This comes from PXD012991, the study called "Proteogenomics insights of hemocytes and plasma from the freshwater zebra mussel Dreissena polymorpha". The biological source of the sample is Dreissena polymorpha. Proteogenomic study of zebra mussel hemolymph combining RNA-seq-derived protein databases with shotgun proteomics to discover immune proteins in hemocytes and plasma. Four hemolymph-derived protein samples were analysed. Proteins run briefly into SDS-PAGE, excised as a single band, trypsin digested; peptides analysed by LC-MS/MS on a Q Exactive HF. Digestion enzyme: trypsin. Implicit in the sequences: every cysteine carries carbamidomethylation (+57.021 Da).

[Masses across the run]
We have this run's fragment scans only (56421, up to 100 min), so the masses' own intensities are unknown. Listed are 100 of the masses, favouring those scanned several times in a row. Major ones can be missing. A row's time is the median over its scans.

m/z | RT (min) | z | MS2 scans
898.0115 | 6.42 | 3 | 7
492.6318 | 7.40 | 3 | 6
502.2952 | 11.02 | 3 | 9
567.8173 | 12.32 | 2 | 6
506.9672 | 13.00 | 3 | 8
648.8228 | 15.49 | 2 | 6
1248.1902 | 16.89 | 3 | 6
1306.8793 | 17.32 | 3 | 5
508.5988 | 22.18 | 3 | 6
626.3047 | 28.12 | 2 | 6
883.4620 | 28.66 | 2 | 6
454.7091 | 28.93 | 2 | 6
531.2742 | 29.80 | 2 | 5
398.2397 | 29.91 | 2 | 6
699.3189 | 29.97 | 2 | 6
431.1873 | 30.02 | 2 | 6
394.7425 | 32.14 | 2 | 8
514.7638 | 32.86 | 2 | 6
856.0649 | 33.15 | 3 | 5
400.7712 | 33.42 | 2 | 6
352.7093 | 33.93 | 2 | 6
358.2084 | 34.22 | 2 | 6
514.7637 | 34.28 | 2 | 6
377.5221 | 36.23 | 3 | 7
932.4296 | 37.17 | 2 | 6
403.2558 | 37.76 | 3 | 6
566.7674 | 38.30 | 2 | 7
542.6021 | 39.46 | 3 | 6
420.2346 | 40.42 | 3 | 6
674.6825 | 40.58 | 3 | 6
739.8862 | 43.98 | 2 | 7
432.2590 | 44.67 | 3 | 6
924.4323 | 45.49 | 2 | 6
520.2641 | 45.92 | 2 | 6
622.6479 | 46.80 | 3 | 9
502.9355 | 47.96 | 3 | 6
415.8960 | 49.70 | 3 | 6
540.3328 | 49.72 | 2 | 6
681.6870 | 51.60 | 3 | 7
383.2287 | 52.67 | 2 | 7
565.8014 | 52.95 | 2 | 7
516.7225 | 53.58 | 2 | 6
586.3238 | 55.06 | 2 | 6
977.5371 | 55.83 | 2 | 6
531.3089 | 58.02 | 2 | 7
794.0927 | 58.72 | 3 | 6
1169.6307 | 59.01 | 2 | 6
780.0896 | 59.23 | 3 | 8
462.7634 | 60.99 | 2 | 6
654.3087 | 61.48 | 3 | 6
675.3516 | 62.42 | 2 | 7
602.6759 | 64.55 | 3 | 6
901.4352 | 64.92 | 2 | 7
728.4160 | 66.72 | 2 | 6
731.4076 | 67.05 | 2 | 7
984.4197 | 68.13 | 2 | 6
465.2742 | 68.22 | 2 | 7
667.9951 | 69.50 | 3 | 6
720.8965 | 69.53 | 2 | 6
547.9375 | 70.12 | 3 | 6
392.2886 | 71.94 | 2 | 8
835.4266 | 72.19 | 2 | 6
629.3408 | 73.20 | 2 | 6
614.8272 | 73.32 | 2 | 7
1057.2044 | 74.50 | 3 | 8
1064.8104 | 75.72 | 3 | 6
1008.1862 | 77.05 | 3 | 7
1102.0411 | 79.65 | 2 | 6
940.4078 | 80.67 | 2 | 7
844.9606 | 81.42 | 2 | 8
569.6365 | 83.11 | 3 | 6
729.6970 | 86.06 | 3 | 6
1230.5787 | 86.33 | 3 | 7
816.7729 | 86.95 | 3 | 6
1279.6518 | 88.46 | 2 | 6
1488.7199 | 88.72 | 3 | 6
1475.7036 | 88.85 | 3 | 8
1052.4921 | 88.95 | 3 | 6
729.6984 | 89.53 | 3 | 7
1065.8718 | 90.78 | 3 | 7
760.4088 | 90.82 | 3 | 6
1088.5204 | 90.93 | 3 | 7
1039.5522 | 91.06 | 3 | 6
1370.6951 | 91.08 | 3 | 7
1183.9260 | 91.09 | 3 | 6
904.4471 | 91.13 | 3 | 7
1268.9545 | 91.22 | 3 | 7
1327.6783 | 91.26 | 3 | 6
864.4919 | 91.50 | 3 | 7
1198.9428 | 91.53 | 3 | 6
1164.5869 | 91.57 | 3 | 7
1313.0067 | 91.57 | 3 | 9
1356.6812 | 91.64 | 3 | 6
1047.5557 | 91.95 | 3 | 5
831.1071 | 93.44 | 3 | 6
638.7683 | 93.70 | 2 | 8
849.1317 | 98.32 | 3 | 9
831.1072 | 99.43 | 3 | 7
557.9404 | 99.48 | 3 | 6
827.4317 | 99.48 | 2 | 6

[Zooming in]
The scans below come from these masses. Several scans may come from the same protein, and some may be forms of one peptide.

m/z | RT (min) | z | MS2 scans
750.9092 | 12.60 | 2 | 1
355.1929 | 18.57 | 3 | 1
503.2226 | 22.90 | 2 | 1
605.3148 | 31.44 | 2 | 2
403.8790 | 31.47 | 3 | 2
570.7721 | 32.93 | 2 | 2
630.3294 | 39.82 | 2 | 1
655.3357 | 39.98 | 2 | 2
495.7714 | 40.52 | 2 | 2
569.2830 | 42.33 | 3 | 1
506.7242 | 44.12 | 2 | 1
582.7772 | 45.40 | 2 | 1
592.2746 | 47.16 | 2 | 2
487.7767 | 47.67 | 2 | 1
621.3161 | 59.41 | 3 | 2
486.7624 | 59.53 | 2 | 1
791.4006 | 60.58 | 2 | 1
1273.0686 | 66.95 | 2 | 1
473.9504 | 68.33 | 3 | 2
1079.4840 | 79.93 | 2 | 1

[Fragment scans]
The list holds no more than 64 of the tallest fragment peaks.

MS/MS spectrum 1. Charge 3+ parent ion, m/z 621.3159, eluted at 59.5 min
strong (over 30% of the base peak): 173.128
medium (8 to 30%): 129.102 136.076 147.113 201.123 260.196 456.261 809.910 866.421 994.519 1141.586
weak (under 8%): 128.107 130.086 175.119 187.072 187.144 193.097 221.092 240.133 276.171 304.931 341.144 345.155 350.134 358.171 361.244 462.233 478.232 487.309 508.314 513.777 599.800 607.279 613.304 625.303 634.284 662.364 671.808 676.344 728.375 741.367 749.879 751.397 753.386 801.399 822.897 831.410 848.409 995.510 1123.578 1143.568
Candidates: unknown

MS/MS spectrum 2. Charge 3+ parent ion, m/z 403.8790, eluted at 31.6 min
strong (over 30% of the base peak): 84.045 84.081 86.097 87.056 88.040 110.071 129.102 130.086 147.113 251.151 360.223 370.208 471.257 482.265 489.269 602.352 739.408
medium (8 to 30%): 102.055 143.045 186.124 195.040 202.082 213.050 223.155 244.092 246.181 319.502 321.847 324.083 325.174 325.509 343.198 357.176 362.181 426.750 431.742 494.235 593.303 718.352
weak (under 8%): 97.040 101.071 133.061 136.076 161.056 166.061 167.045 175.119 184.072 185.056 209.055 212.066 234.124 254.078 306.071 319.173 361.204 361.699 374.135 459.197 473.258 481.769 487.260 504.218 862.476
Candidates:
  NDQLHLENVK | almost certain, 99%
Protein: FERM domain-containing protein (DPMN_055454, A0A9D4CQT9)
Fragment assignments:
| m/z | ion |
|---|---|
| 84.045 | imm(E-H2O) |
| 84.081 | imm(K-NH3) |
| 86.097 | imm(L/I) |
| 87.056 | a1 |
| 88.040 | imm(D) |
| 101.071 | imm(Q) |
| 102.055 | imm(E) |
| 110.071 | imm(H) |
| 129.102 | y1-H2O |
| 130.086 | y1-NH3 |
| 147.113 | y1 |
| 202.082 | a2 |
| 212.066 | b2-H2O |
| 213.050 | b2-NH3 |
| 223.155 | internal LH-CO |
| 244.092 | internal DQ |
| 246.181 | y2 |
| 251.151 | internal LH |
| 343.198 | y3-NH3 |
| 357.176 | internal DQL |
| 360.223 | y3 |
| 361.204 | y6-H2O++ |
| 361.699 | y6-NH3++ |
| 370.208 | y6++ |
| 426.750 | y7++ |
| 471.257 | y4-H2O |
| 481.769 | y8-H2O++ |
| 482.265 | y8-NH3++ |
| 489.269 | y4 |
| 494.235 | internal DQLH |
| 602.352 | y5 |
| 739.408 | y6 |

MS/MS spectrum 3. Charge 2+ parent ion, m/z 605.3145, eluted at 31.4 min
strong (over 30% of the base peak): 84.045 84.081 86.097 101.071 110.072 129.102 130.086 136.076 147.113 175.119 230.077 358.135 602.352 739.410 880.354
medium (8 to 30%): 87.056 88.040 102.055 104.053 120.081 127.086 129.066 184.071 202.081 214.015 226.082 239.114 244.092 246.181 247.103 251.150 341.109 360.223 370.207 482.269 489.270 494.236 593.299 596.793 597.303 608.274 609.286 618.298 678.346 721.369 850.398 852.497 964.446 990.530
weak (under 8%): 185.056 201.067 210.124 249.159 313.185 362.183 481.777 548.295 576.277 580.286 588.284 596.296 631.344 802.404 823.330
The same neutral mass as scan 2, at another charge and at about the same time. The peaks in common include scan 2's y1, y2, y3, y4, y5, y6 and y6++.
Candidates:
  NDQLHLENVK | almost certain, 99%
Protein: FERM domain-containing protein (DPMN_055454, A0A9D4CQT9)
Fragment assignments:
| m/z | ion |
|---|---|
| 84.045 | imm(E-H2O) |
| 84.081 | imm(K-NH3) |
| 86.097 | imm(L/I) |
| 87.056 | a1 |
| 88.040 | imm(D) |
| 101.071 | imm(Q) |
| 102.055 | imm(E) |
| 110.072 | imm(H) |
| 129.102 | y1-H2O |
| 130.086 | y1-NH3 |
| 147.113 | y1 |
| 202.081 | a2 |
| 230.077 | b2 |
| 244.092 | internal DQ |
| 246.181 | y2 |
| 251.150 | internal LH |
| 341.109 | b3-NH3 |
| 358.135 | b3 |
| 360.223 | y3 |
| 370.207 | y6++ |
| 481.777 | y8-H2O++ |
| 482.269 | y8-NH3++ |
| 489.270 | y4 |
| 494.236 | internal DQLH |
| 548.295 | y9++ |
| 580.286 | a5 |
| 596.793 | prec-NH3++ |
| 602.352 | y5 |
| 608.274 | b5 |
| 721.369 | b6 |
| 739.410 | y6 |
| 850.398 | b7 |
| 852.497 | y7 |
| 964.446 | b8 |

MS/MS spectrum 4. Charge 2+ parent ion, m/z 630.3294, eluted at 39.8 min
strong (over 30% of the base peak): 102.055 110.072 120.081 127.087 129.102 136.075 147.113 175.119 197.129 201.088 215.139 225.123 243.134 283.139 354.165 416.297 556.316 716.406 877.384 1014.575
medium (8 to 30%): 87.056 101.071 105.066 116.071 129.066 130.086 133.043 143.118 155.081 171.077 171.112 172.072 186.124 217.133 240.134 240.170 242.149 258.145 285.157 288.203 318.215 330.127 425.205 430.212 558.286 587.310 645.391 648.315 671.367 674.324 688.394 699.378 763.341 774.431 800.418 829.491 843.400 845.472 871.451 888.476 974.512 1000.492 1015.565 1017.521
Candidates:
  ELEAELQEK(+43.01)K | highly likely, 90%
Protein: FERM domain-containing protein (DPMN_055454, A0A9D4CQT9)
Fragment assignments:
| m/z | ion |
|---|---|
| 101.071 | imm(Q) |
| 102.055 | a1 |
| 129.102 | y1-H2O |
| 130.086 | y1-NH3 |
| 147.113 | y1 |
| 215.139 | a2 |
| 225.123 | b2-H2O |
| 243.134 | b2 |
| 318.215 | y2 |
| 330.127 | internal EAE |
| 354.165 | b3-H2O |
| 425.205 | b4-H2O |
| 558.286 | y4-NH3 |
| 671.367 | y5-NH3 |
| 688.394 | y5 |
| 800.418 | y6-NH3 |
| 871.451 | y7-NH3 |
| 888.476 | y7 |
| 1000.492 | y8-NH3 |
| 1017.521 | y8 |

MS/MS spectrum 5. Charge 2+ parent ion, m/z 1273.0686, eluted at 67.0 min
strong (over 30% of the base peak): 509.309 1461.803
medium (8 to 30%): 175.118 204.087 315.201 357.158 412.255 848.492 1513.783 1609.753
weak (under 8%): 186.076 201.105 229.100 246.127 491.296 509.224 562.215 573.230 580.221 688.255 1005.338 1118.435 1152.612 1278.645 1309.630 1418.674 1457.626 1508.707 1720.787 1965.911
Candidates:
  FSDTEPMQTDDSDDLPIEPPPAK | highly likely, 90%
Protein: Cyclic nucleotide-binding domain-containing protein (DPMN_118652, A0A9D4GKH2)
Fragment assignments:
| m/z | ion |
|---|---|
| 201.105 | internal PM-CO |
| 229.100 | internal PM |
| 315.201 | y3 |
| 357.158 | internal PMQ |
| 412.255 | y4 |
| 509.309 | y5 |
| 562.215 | b5-H2O |
| 573.230 | internal PMQTD |
| 580.221 | b5 |
| 688.255 | internal PMQTDD |
| 848.492 | y8 |
| 1278.645 | y12 |
| 1508.707 | y14 |
| 1609.753 | y15 |
| 1720.787 | y16-NH3 |
| 1965.911 | y18 |

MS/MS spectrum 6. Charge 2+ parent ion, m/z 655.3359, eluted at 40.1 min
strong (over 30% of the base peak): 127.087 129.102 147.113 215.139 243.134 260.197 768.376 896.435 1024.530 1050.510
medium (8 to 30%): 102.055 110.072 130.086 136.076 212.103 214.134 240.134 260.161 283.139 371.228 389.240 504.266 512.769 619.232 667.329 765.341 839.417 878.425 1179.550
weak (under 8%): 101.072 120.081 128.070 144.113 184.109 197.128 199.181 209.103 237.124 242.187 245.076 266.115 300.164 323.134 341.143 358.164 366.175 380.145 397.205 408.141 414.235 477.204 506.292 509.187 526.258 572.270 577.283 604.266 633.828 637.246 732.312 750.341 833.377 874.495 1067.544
Candidates: unknown

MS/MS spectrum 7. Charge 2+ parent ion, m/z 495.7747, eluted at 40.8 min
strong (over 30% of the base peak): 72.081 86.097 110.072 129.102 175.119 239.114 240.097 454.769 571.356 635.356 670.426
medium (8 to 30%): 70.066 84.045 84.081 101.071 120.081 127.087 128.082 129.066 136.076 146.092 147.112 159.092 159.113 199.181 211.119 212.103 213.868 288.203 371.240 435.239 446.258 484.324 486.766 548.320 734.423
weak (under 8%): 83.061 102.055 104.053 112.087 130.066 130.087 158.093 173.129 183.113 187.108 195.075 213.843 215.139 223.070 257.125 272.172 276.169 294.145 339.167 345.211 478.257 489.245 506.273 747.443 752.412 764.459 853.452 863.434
Candidates:
  QQVSLM(+15.99)IR | almost certain, 99%
Protein: Prohibitin (DPMN_130405, A0A9D4H4I9)
Fragment assignments:
| m/z | ion |
|---|---|
| 72.081 | imm(V) |
| 84.045 | imm(Q-NH3) |
| 86.097 | imm(L/I) |
| 101.071 | a1 |
| 104.053 | imm(M) |
| 112.087 | imm(R-NH3) |
| 158.093 | y1-NH3 |
| 175.119 | y1 |
| 239.114 | b2-H2O |
| 240.097 | b2-NH3 |
| 257.125 | b2 |
| 288.203 | y2 |
| 339.167 | b3-NH3 |
| 371.240 | y3-CH4SO |
| 435.239 | y3 |
| 484.324 | y4-CH4SO |
| 486.766 | prec-H2O++ |
| 548.320 | y4 |
| 571.356 | y5-CH4SO |
| 635.356 | y5 |
| 670.426 | y6-CH4SO |
| 734.423 | y6 |

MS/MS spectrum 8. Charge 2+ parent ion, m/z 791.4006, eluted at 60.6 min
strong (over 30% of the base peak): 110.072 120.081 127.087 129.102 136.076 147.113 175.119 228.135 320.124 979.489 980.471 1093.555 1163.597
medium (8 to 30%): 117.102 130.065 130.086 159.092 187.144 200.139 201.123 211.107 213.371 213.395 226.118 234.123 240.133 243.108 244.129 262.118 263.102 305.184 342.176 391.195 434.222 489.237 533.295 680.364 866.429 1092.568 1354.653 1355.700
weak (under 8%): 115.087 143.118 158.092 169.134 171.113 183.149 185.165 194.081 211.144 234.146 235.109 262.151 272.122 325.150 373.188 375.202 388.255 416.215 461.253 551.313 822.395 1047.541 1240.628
Candidates:
  VQNFINGEFVESAK | almost certain, 99%
Protein: 2-aminomuconic semialdehyde dehydrogenase (DPMN_005712, A0A9D4MT96)
Fragment assignments:
| m/z | ion |
|---|---|
| 120.081 | imm(F) |
| 129.102 | y1-H2O |
| 130.086 | y1-NH3 |
| 147.113 | y1 |
| 200.139 | a2 |
| 201.123 | y2-NH3 |
| 211.107 | b2-NH3 |
| 228.135 | b2 |
| 305.184 | y3 |
| 325.150 | b3-NH3 |
| 342.176 | b3 |
| 375.202 | internal NFI |
| 416.215 | y4-H2O |
| 434.222 | y4 |
| 533.295 | y5 |
| 680.364 | y6 |
| 866.429 | y8 |
| 980.471 | y9 |
| 1093.555 | y10 |
| 1240.628 | y11 |
| 1354.653 | y12 |

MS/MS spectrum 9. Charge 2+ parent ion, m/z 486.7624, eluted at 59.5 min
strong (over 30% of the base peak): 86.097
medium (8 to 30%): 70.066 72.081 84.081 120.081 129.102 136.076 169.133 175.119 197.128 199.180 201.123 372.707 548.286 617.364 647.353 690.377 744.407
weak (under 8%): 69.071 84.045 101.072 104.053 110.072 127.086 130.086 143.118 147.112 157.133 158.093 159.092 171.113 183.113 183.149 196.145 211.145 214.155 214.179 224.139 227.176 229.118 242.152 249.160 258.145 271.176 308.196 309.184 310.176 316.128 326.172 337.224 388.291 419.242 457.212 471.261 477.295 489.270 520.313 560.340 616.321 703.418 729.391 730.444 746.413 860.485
Candidates:
  IDPVEMIR | almost certain, 98%
Protein: Phospholipase A2 (DPMN_033709, A0A9D4M668)
Fragment assignments:
| m/z | ion |
|---|---|
| 70.066 | imm(P) |
| 72.081 | imm(V) |
| 84.045 | imm(E-H2O) |
| 86.097 | imm(L/I) |
| 104.053 | imm(M) |
| 158.093 | y1-NH3 |
| 169.133 | internal PV-CO |
| 175.119 | y1 |
| 197.128 | internal PV |
| 201.123 | a2 |
| 229.118 | b2 |
| 271.176 | y2-NH3 |
| 326.172 | b3 |
| 372.707 | y6++ |
| 419.242 | y3 |
| 457.212 | internal PVEM |
| 548.286 | y4 |
| 647.353 | y5 |
| 744.407 | y6 |

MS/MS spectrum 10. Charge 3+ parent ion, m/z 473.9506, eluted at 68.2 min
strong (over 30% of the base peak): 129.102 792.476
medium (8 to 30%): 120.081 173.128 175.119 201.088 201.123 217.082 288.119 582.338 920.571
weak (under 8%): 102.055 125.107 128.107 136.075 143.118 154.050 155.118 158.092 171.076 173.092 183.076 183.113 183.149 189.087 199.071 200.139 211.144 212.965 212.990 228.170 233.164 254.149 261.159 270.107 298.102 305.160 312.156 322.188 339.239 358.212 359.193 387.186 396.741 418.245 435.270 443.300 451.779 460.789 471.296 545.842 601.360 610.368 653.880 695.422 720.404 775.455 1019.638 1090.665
Candidates:
  LSEAVKPIFLFR | almost certain, 99%
Protein: Cyclic nucleotide-binding domain-containing protein (DPMN_118652, A0A9D4GKH2)
Fragment assignments:
| m/z | ion |
|---|---|
| 102.055 | imm(E) |
| 120.081 | imm(F) |
| 158.092 | y1-NH3 |
| 173.092 | internal EA-CO |
| 173.128 | a2 |
| 175.119 | y1 |
| 183.076 | internal EA-H2O |
| 183.113 | b2-H2O |
| 183.149 | internal PI-CO |
| 189.087 | internal SE-CO |
| 199.071 | internal SE-H2O |
| 201.088 | internal EA |
| 201.123 | b2 |
| 211.144 | internal PI |
| 217.082 | internal SE |
| 228.170 | internal VK |
| 233.164 | internal IF-CO |
| 261.159 | internal IF |
| 270.107 | internal SEA-H2O |
| 288.119 | internal SEA |
| 305.160 | y2-NH3 |
| 312.156 | b3-H2O |
| 322.188 | y2 |
| 339.239 | internal KPI |
| 358.212 | internal PIF |
| 387.186 | internal SEAV |
| 396.741 | y6++ |
| 418.245 | y3-NH3 |
| 435.270 | y3 |
| 460.789 | y7++ |
| 471.296 | internal PIFL |
| 545.842 | y9++ |
| 582.338 | y4 |
| 601.360 | y10-H2O++ |
| 610.368 | y10++ |
| 653.880 | y11++ |
| 695.422 | y5 |
| 775.455 | y6-NH3 |
| 792.476 | y6 |
| 920.571 | y7 |
| 1019.638 | y8 |

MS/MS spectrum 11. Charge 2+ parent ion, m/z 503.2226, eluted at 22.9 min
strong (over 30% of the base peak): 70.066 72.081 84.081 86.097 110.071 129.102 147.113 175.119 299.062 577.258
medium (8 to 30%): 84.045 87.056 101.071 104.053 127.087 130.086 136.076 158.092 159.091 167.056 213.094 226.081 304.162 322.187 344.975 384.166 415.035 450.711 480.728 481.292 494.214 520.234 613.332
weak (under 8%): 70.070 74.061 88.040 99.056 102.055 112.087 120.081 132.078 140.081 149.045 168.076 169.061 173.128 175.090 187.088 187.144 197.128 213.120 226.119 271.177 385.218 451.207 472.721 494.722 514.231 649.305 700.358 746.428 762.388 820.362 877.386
Candidates:
  QGGWGSEER | almost certain, 99%
Protein: Galectin (DPMN_096048, A0A9D4L801)
Fragment assignments:
| m/z | ion |
|---|---|
| 84.045 | imm(E-H2O) |
| 101.071 | a1 |
| 102.055 | imm(E) |
| 112.087 | imm(R-NH3) |
| 158.092 | a2 |
| 159.091 | imm(W) |
| 168.076 | b2-H2O |
| 169.061 | b2-NH3 |
| 175.119 | y1 |
| 226.081 | b3-NH3 |
| 304.162 | y2 |
| 494.214 | prec-H2O++ |
| 520.234 | y4 |
| 577.258 | y5 |
| 820.362 | y7 |
| 877.386 | y8 |

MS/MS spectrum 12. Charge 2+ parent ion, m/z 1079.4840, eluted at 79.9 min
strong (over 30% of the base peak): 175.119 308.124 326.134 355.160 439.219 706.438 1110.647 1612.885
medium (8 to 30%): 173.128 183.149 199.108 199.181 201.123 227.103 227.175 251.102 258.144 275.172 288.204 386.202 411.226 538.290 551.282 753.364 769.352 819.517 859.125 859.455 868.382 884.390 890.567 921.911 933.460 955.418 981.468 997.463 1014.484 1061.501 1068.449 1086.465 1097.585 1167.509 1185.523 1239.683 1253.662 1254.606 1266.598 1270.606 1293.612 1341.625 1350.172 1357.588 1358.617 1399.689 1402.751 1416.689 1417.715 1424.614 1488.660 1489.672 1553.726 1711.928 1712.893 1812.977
Candidates:
  SLDPEQM(+15.99)SCILDAMFEQK | highly likely, 90%
Protein: Cyclic nucleotide-binding domain-containing protein (DPMN_118652, A0A9D4GKH2)
Fragment assignments:
| m/z | ion |
|---|---|
| 173.128 | a2 |
| 201.123 | b2 |
| 258.144 | y2-NH3 |
| 275.172 | y2 |
| 386.202 | y3-H2O |
| 551.282 | y4 |
| 753.364 | y6 |
| 868.382 | y7 |
| 921.911 | y15++ |
| 981.468 | y8 |
| 1254.606 | y10 |
| 1341.625 | y11 |
| 1488.660 | y12 |
| 1489.672 | y12 iso1 |

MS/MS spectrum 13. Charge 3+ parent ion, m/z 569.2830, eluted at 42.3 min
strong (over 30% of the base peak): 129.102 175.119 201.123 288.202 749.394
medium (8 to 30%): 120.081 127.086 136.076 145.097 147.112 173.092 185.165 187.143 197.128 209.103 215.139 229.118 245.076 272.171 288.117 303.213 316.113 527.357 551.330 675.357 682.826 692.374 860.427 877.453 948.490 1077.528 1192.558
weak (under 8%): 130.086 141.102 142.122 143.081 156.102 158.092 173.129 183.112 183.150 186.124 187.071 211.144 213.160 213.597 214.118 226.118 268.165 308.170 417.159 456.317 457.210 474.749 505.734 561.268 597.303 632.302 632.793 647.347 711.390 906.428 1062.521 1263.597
Candidates:
  DIITADEAQGPYEKR | almost certain, 99%
Protein: EF-hand domain-containing protein (DPMN_136685, A0A9D4G1B5)
Fragment assignments:
| m/z | ion |
|---|---|
| 136.076 | imm(Y) |
| 145.097 | internal TA-CO |
| 158.092 | y1-NH3 |
| 173.092 | internal TA |
| 175.119 | y1 |
| 187.071 | internal AD |
| 187.143 | internal IT-CO |
| 197.128 | internal IT-H2O |
| 201.123 | a2 |
| 215.139 | internal IT |
| 229.118 | b2 |
| 245.076 | internal DE |
| 288.117 | internal TAD |
| 303.213 | y2 |
| 316.113 | internal ADE |
| 417.159 | internal TADE |
| 474.749 | y8++ |
| 632.302 | y11++ |
| 682.826 | y12++ |
| 692.374 | y5 |
| 749.394 | y6 |
| 860.427 | y7-NH3 |
| 877.453 | y7 |
| 948.490 | y8 |
| 1077.528 | y9 |
| 1192.558 | y10 |
| 1263.597 | y11 |

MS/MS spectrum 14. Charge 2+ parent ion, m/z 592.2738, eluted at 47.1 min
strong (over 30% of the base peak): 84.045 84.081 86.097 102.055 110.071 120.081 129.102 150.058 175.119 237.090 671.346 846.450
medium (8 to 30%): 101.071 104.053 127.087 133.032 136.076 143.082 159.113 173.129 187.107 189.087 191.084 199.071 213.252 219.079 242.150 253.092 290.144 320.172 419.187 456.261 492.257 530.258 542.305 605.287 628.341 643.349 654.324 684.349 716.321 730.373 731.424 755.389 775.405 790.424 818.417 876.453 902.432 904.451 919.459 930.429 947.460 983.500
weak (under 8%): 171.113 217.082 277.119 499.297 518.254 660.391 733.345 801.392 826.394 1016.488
Candidates:
  K(+43.01)RVDEFESM | highly likely, 85%
  none of these | less likely, 15%
Protein: FERM domain-containing protein (DPMN_055454, A0A9D4CQT9)
Fragment assignments:
| m/z | ion |
|---|---|
| 84.045 | imm(E-H2O) |
| 102.055 | imm(E) |
| 104.053 | imm(M) |
| 120.081 | imm(F) |
| 150.058 | y1 |
| 219.079 | y2-H2O |
| 237.090 | y2 |
| 542.305 | b4 |
| 643.349 | a5 |
| 654.324 | b5-NH3 |
| 671.346 | b5 |
| 790.424 | a6 |
| 801.392 | b6-NH3 |
| 818.417 | b6 |
| 919.459 | a7 |
| 930.429 | b7-NH3 |
| 947.460 | b7 |
| 1016.488 | b8-H2O |

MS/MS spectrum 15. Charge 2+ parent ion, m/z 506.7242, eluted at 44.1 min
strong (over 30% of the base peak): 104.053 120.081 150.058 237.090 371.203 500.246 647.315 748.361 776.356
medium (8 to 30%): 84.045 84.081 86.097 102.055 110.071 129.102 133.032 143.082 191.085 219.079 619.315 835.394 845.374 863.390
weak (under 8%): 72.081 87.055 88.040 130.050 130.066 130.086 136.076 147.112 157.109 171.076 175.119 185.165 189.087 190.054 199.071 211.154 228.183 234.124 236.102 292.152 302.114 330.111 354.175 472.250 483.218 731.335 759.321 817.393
Against scan 14, the neutral mass is about 171.10 Da lighter. Shared peaks include that scan's y1 and y2. Shifted by that mass: that scan's b4 to 371.203 (b3 here), b5 to 500.246 (b4 here), b6 to 647.315 (b5 here), b7 to 776.356 (b6 here).
Candidates:
  RVDEFESM | almost certain, 99%
Protein: FERM domain-containing protein (DPMN_055454, A0A9D4CQT9)
Fragment assignments:
| m/z | ion |
|---|---|
| 72.081 | imm(V) |
| 84.045 | imm(E-H2O) |
| 88.040 | imm(D) |
| 102.055 | imm(E) |
| 104.053 | imm(M) |
| 120.081 | imm(F) |
| 150.058 | y1 |
| 219.079 | y2-H2O |
| 228.183 | a2 |
| 237.090 | y2 |
| 354.175 | b3-NH3 |
| 371.203 | b3 |
| 472.250 | a4 |
| 483.218 | b4-NH3 |
| 500.246 | b4 |
| 619.315 | a5 |
| 647.315 | b5 |
| 748.361 | a6 |
| 776.356 | b6 |
| 835.394 | a7 |
| 845.374 | b7-H2O |
| 863.390 | b7 |

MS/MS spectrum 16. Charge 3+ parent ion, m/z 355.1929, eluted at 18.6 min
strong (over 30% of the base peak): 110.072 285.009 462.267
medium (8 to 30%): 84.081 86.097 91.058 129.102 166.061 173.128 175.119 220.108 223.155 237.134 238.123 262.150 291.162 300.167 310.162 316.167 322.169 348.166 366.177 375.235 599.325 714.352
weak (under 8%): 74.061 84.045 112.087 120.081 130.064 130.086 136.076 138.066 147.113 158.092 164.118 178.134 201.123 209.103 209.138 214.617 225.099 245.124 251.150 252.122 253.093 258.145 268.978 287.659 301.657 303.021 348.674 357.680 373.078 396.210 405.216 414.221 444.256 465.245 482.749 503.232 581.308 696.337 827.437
Candidates:
  VHIDHSLSR | almost certain, 99%
Protein: Ig-like domain-containing protein (DPMN_161656, A0A9D4EQ48)
Fragment assignments:
| m/z | ion |
|---|---|
| 86.097 | imm(L/I) |
| 110.072 | imm(H) |
| 112.087 | imm(R-NH3) |
| 158.092 | y1-NH3 |
| 173.128 | internal SL-CO |
| 175.119 | y1 |
| 201.123 | internal SL |
| 209.138 | a2 |
| 223.155 | internal HI-CO |
| 225.099 | internal HS |
| 237.134 | b2 |
| 245.124 | y2-NH3 |
| 251.150 | internal HI |
| 253.093 | internal DH |
| 262.150 | y2 |
| 291.162 | y5-H2O++ |
| 300.167 | y5++ |
| 301.657 | b5++ |
| 322.169 | y8+++ |
| 348.674 | y6-H2O++ |
| 357.680 | y6++ |
| 366.177 | internal HID |
| 375.235 | y3 |
| 405.216 | y7-H2O++ |
| 414.221 | y7++ |
| 444.256 | y4-H2O |
| 462.267 | y4 |
| 465.245 | b4 |
| 482.749 | y8++ |
| 599.325 | y5 |
| 696.337 | y6-H2O |
| 714.352 | y6 |
| 827.437 | y7 |

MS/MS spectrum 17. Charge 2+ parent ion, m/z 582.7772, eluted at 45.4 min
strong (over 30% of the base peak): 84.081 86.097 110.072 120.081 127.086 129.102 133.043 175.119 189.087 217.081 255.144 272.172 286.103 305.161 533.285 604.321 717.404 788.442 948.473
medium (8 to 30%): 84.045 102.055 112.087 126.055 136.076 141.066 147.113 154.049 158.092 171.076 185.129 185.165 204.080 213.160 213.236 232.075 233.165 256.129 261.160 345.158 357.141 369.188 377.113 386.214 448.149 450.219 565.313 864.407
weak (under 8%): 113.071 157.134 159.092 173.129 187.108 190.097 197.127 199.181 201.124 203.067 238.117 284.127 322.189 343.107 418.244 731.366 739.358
Candidates:
  SECALAFNPR | almost certain, 99%
Protein: Galectin (DPMN_096048, A0A9D4L801)
Fragment assignments:
| m/z | ion |
|---|---|
| 84.045 | imm(E-H2O) |
| 86.097 | imm(L/I) |
| 102.055 | imm(E) |
| 112.087 | imm(R-NH3) |
| 120.081 | imm(F) |
| 133.043 | imm(C(cam)) |
| 157.134 | internal AL-CO |
| 158.092 | y1-NH3 |
| 175.119 | y1 |
| 185.129 | internal AL |
| 189.087 | a2 |
| 204.080 | internal CA-CO |
| 217.081 | b2 |
| 232.075 | internal CA |
| 255.144 | y2-NH3 |
| 272.172 | y2 |
| 345.158 | internal CAL |
| 369.188 | y3-NH3 |
| 377.113 | b3 |
| 386.214 | y3 |
| 448.149 | b4 |
| 533.285 | y4 |
| 604.321 | y5 |
| 717.404 | y6 |
| 788.442 | y7 |
| 948.473 | y8 |

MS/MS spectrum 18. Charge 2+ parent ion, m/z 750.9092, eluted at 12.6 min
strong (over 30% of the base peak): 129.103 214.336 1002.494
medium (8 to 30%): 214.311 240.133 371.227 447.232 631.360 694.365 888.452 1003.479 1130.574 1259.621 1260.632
Candidates:
  LKEKNEQALQGSR | almost certain, 99%
Protein: Cyclic nucleotide-binding domain-containing protein (DPMN_118652, A0A9D4GKH2)
Fragment assignments:
| m/z | ion |
|---|---|
| 371.227 | b3 |
| 447.232 | y4 |
| 631.360 | y6 |
| 694.365 | y12++ |
| 888.452 | y8 |
| 1002.494 | y9 |
| 1130.574 | y10 |
| 1259.621 | y11 |
| 1260.632 | y11 iso1 |

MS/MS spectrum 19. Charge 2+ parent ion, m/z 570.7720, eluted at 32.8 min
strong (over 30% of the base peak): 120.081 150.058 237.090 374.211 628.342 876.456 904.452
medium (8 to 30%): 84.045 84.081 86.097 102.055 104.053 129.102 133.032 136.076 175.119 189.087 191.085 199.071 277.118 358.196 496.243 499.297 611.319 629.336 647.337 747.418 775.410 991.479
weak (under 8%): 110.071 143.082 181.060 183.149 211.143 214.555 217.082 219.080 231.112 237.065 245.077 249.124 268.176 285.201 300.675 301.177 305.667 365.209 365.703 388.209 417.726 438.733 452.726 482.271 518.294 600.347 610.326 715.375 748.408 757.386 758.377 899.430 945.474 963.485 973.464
Compared with scan 14, this peptide measures about 43.00 Da lighter. Shared peaks include scan 14's y1 and y2. Shifted by that mass: that scan's b4 to 499.297, b5 to 628.342, b6 to 775.410, b7 to 904.452.
Candidates:
  KRVDEFESM | almost certain, 99%
Protein: FERM domain-containing protein (DPMN_055454, A0A9D4CQT9)
Fragment assignments:
| m/z | ion |
|---|---|
| 84.045 | imm(E-H2O) |
| 84.081 | imm(K-NH3) |
| 102.055 | imm(E) |
| 104.053 | imm(M) |
| 120.081 | imm(F) |
| 150.058 | y1 |
| 189.087 | internal ES-CO |
| 199.071 | internal ES-H2O |
| 217.082 | internal ES |
| 219.080 | y2-H2O |
| 237.090 | y2 |
| 245.077 | internal DE |
| 249.124 | internal EF-CO |
| 268.176 | b2-NH3 |
| 277.118 | internal EF |
| 285.201 | b2 |
| 305.667 | b5-H2O++ |
| 388.209 | b6++ |
| 452.726 | b7++ |
| 482.271 | b4-NH3 |
| 496.243 | b8++ |
| 499.297 | b4 |
| 600.347 | a5 |
| 610.326 | b5-H2O |
| 611.319 | b5-NH3 |
| 628.342 | b5 |
| 747.418 | a6 |
| 758.377 | b6-NH3 |
| 775.410 | b6 |
| 876.456 | a7 |
| 904.452 | b7 |
| 963.485 | a8 |
| 973.464 | b8-H2O |
| 991.479 | b8 |

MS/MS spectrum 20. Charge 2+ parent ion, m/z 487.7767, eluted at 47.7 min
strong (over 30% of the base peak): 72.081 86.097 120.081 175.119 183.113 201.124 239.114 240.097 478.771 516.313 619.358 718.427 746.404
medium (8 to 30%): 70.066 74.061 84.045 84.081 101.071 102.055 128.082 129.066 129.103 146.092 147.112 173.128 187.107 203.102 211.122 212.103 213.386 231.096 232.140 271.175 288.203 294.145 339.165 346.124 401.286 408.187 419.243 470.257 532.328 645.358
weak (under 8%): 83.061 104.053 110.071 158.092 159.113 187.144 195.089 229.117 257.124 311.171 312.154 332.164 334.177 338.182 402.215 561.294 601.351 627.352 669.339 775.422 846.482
Against scan 7, this peptide measures about 16.00 Da lighter. Recurring here: that scan's b2, y1 and y2. Shifted by that mass: scan 7's y3 to 419.243, y4 to 532.328, y5 to 619.358, y6 to 718.427.
Candidates:
  QQVSLMIR | almost certain, 99%
Protein: Prohibitin (DPMN_130405, A0A9D4H4I9)
Fragment assignments:
| m/z | ion |
|---|---|
| 72.081 | imm(V) |
| 84.045 | imm(Q-NH3) |
| 86.097 | imm(L/I) |
| 101.071 | a1 |
| 104.053 | imm(M) |
| 158.092 | y1-NH3 |
| 159.113 | internal VS-CO |
| 173.128 | internal SL-CO |
| 175.119 | y1 |
| 183.113 | internal SL-H2O |
| 187.107 | internal VS |
| 201.124 | internal SL |
| 239.114 | b2-H2O |
| 240.097 | b2-NH3 |
| 257.124 | b2 |
| 271.175 | y2-NH3 |
| 288.203 | y2 |
| 332.164 | internal SLM |
| 338.182 | b3-H2O |
| 339.165 | b3-NH3 |
| 402.215 | y3-NH3 |
| 419.243 | y3 |
| 478.771 | prec-H2O++ |
| 532.328 | y4 |
| 601.351 | y5-H2O |
| 619.358 | y5 |
| 669.339 | b6-H2O |
| 718.427 | y6 |
| 846.482 | y7 |

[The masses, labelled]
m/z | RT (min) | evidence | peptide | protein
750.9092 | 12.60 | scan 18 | LKEKNEQALQGSR | Cyclic nucleotide-binding domain-containing protein (A0A9D4GKH2)
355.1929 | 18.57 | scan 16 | VHIDHSLSR | Ig-like domain-containing protein (A0A9D4EQ48)
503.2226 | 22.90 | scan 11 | QGGWGSEER | Galectin (A0A9D4L801)
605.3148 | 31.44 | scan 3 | NDQLHLENVK | FERM domain-containing protein (A0A9D4CQT9)
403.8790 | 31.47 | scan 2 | NDQLHLENVK | FERM domain-containing protein (A0A9D4CQT9)
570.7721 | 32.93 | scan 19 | KRVDEFESM | FERM domain-containing protein (A0A9D4CQT9)
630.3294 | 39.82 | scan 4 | ELEAELQEK(+43.01)K | FERM domain-containing protein (A0A9D4CQT9)
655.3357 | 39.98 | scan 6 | unassigned | -
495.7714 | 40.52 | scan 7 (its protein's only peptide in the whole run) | QQVSLM(+15.99)IR | Prohibitin (A0A9D4H4I9) (rests on one peptide)
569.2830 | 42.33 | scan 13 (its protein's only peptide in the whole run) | DIITADEAQGPYEKR | EF-hand domain-containing protein (A0A9D4G1B5) (rests on one peptide)
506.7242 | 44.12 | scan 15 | RVDEFESM | FERM domain-containing protein (A0A9D4CQT9)
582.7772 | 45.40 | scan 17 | SECALAFNPR | Galectin (A0A9D4L801)
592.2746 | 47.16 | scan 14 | K(+43.01)RVDEFESM | FERM domain-containing protein (A0A9D4CQT9)
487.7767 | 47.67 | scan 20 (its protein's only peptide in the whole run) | QQVSLMIR | Prohibitin (A0A9D4H4I9) (rests on one peptide)
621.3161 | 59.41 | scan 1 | unassigned | -
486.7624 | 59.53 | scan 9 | IDPVEMIR | Phospholipase A2 (A0A9D4M668)
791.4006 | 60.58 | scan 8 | VQNFINGEFVESAK | 2-aminomuconic semialdehyde dehydrogenase (A0A9D4MT96)
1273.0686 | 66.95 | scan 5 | FSDTEPMQTDDSDDLPIEPPPAK | Cyclic nucleotide-binding domain-containing protein (A0A9D4GKH2)
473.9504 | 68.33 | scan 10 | LSEAVKPIFLFR | Cyclic nucleotide-binding domain-containing protein (A0A9D4GKH2)
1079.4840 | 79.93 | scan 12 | SLDPEQM(+15.99)SCILDAMFEQK | Cyclic nucleotide-binding domain-containing protein (A0A9D4GKH2)

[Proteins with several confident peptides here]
- Scans 2, 3, 4, 14, 15 and 19: 4 peptides of FERM domain-containing protein (DPMN_055454, A0A9D4CQT9). These scans cover residues 513-522, 530-539 and 558-566 of its 566 residues.
- Scans 5, 10, 12 and 18: 4 peptides of Cyclic nucleotide-binding domain-containing protein (DPMN_118652, A0A9D4GKH2). These scans cover residues 39-51, 55-77 and 114-143 of its 164 residues.
- Scans 11 and 17: 2 peptides of Galectin (DPMN_096048, A0A9D4L801). These scans cover residues 69-78 and 246-254 of its 318 residues.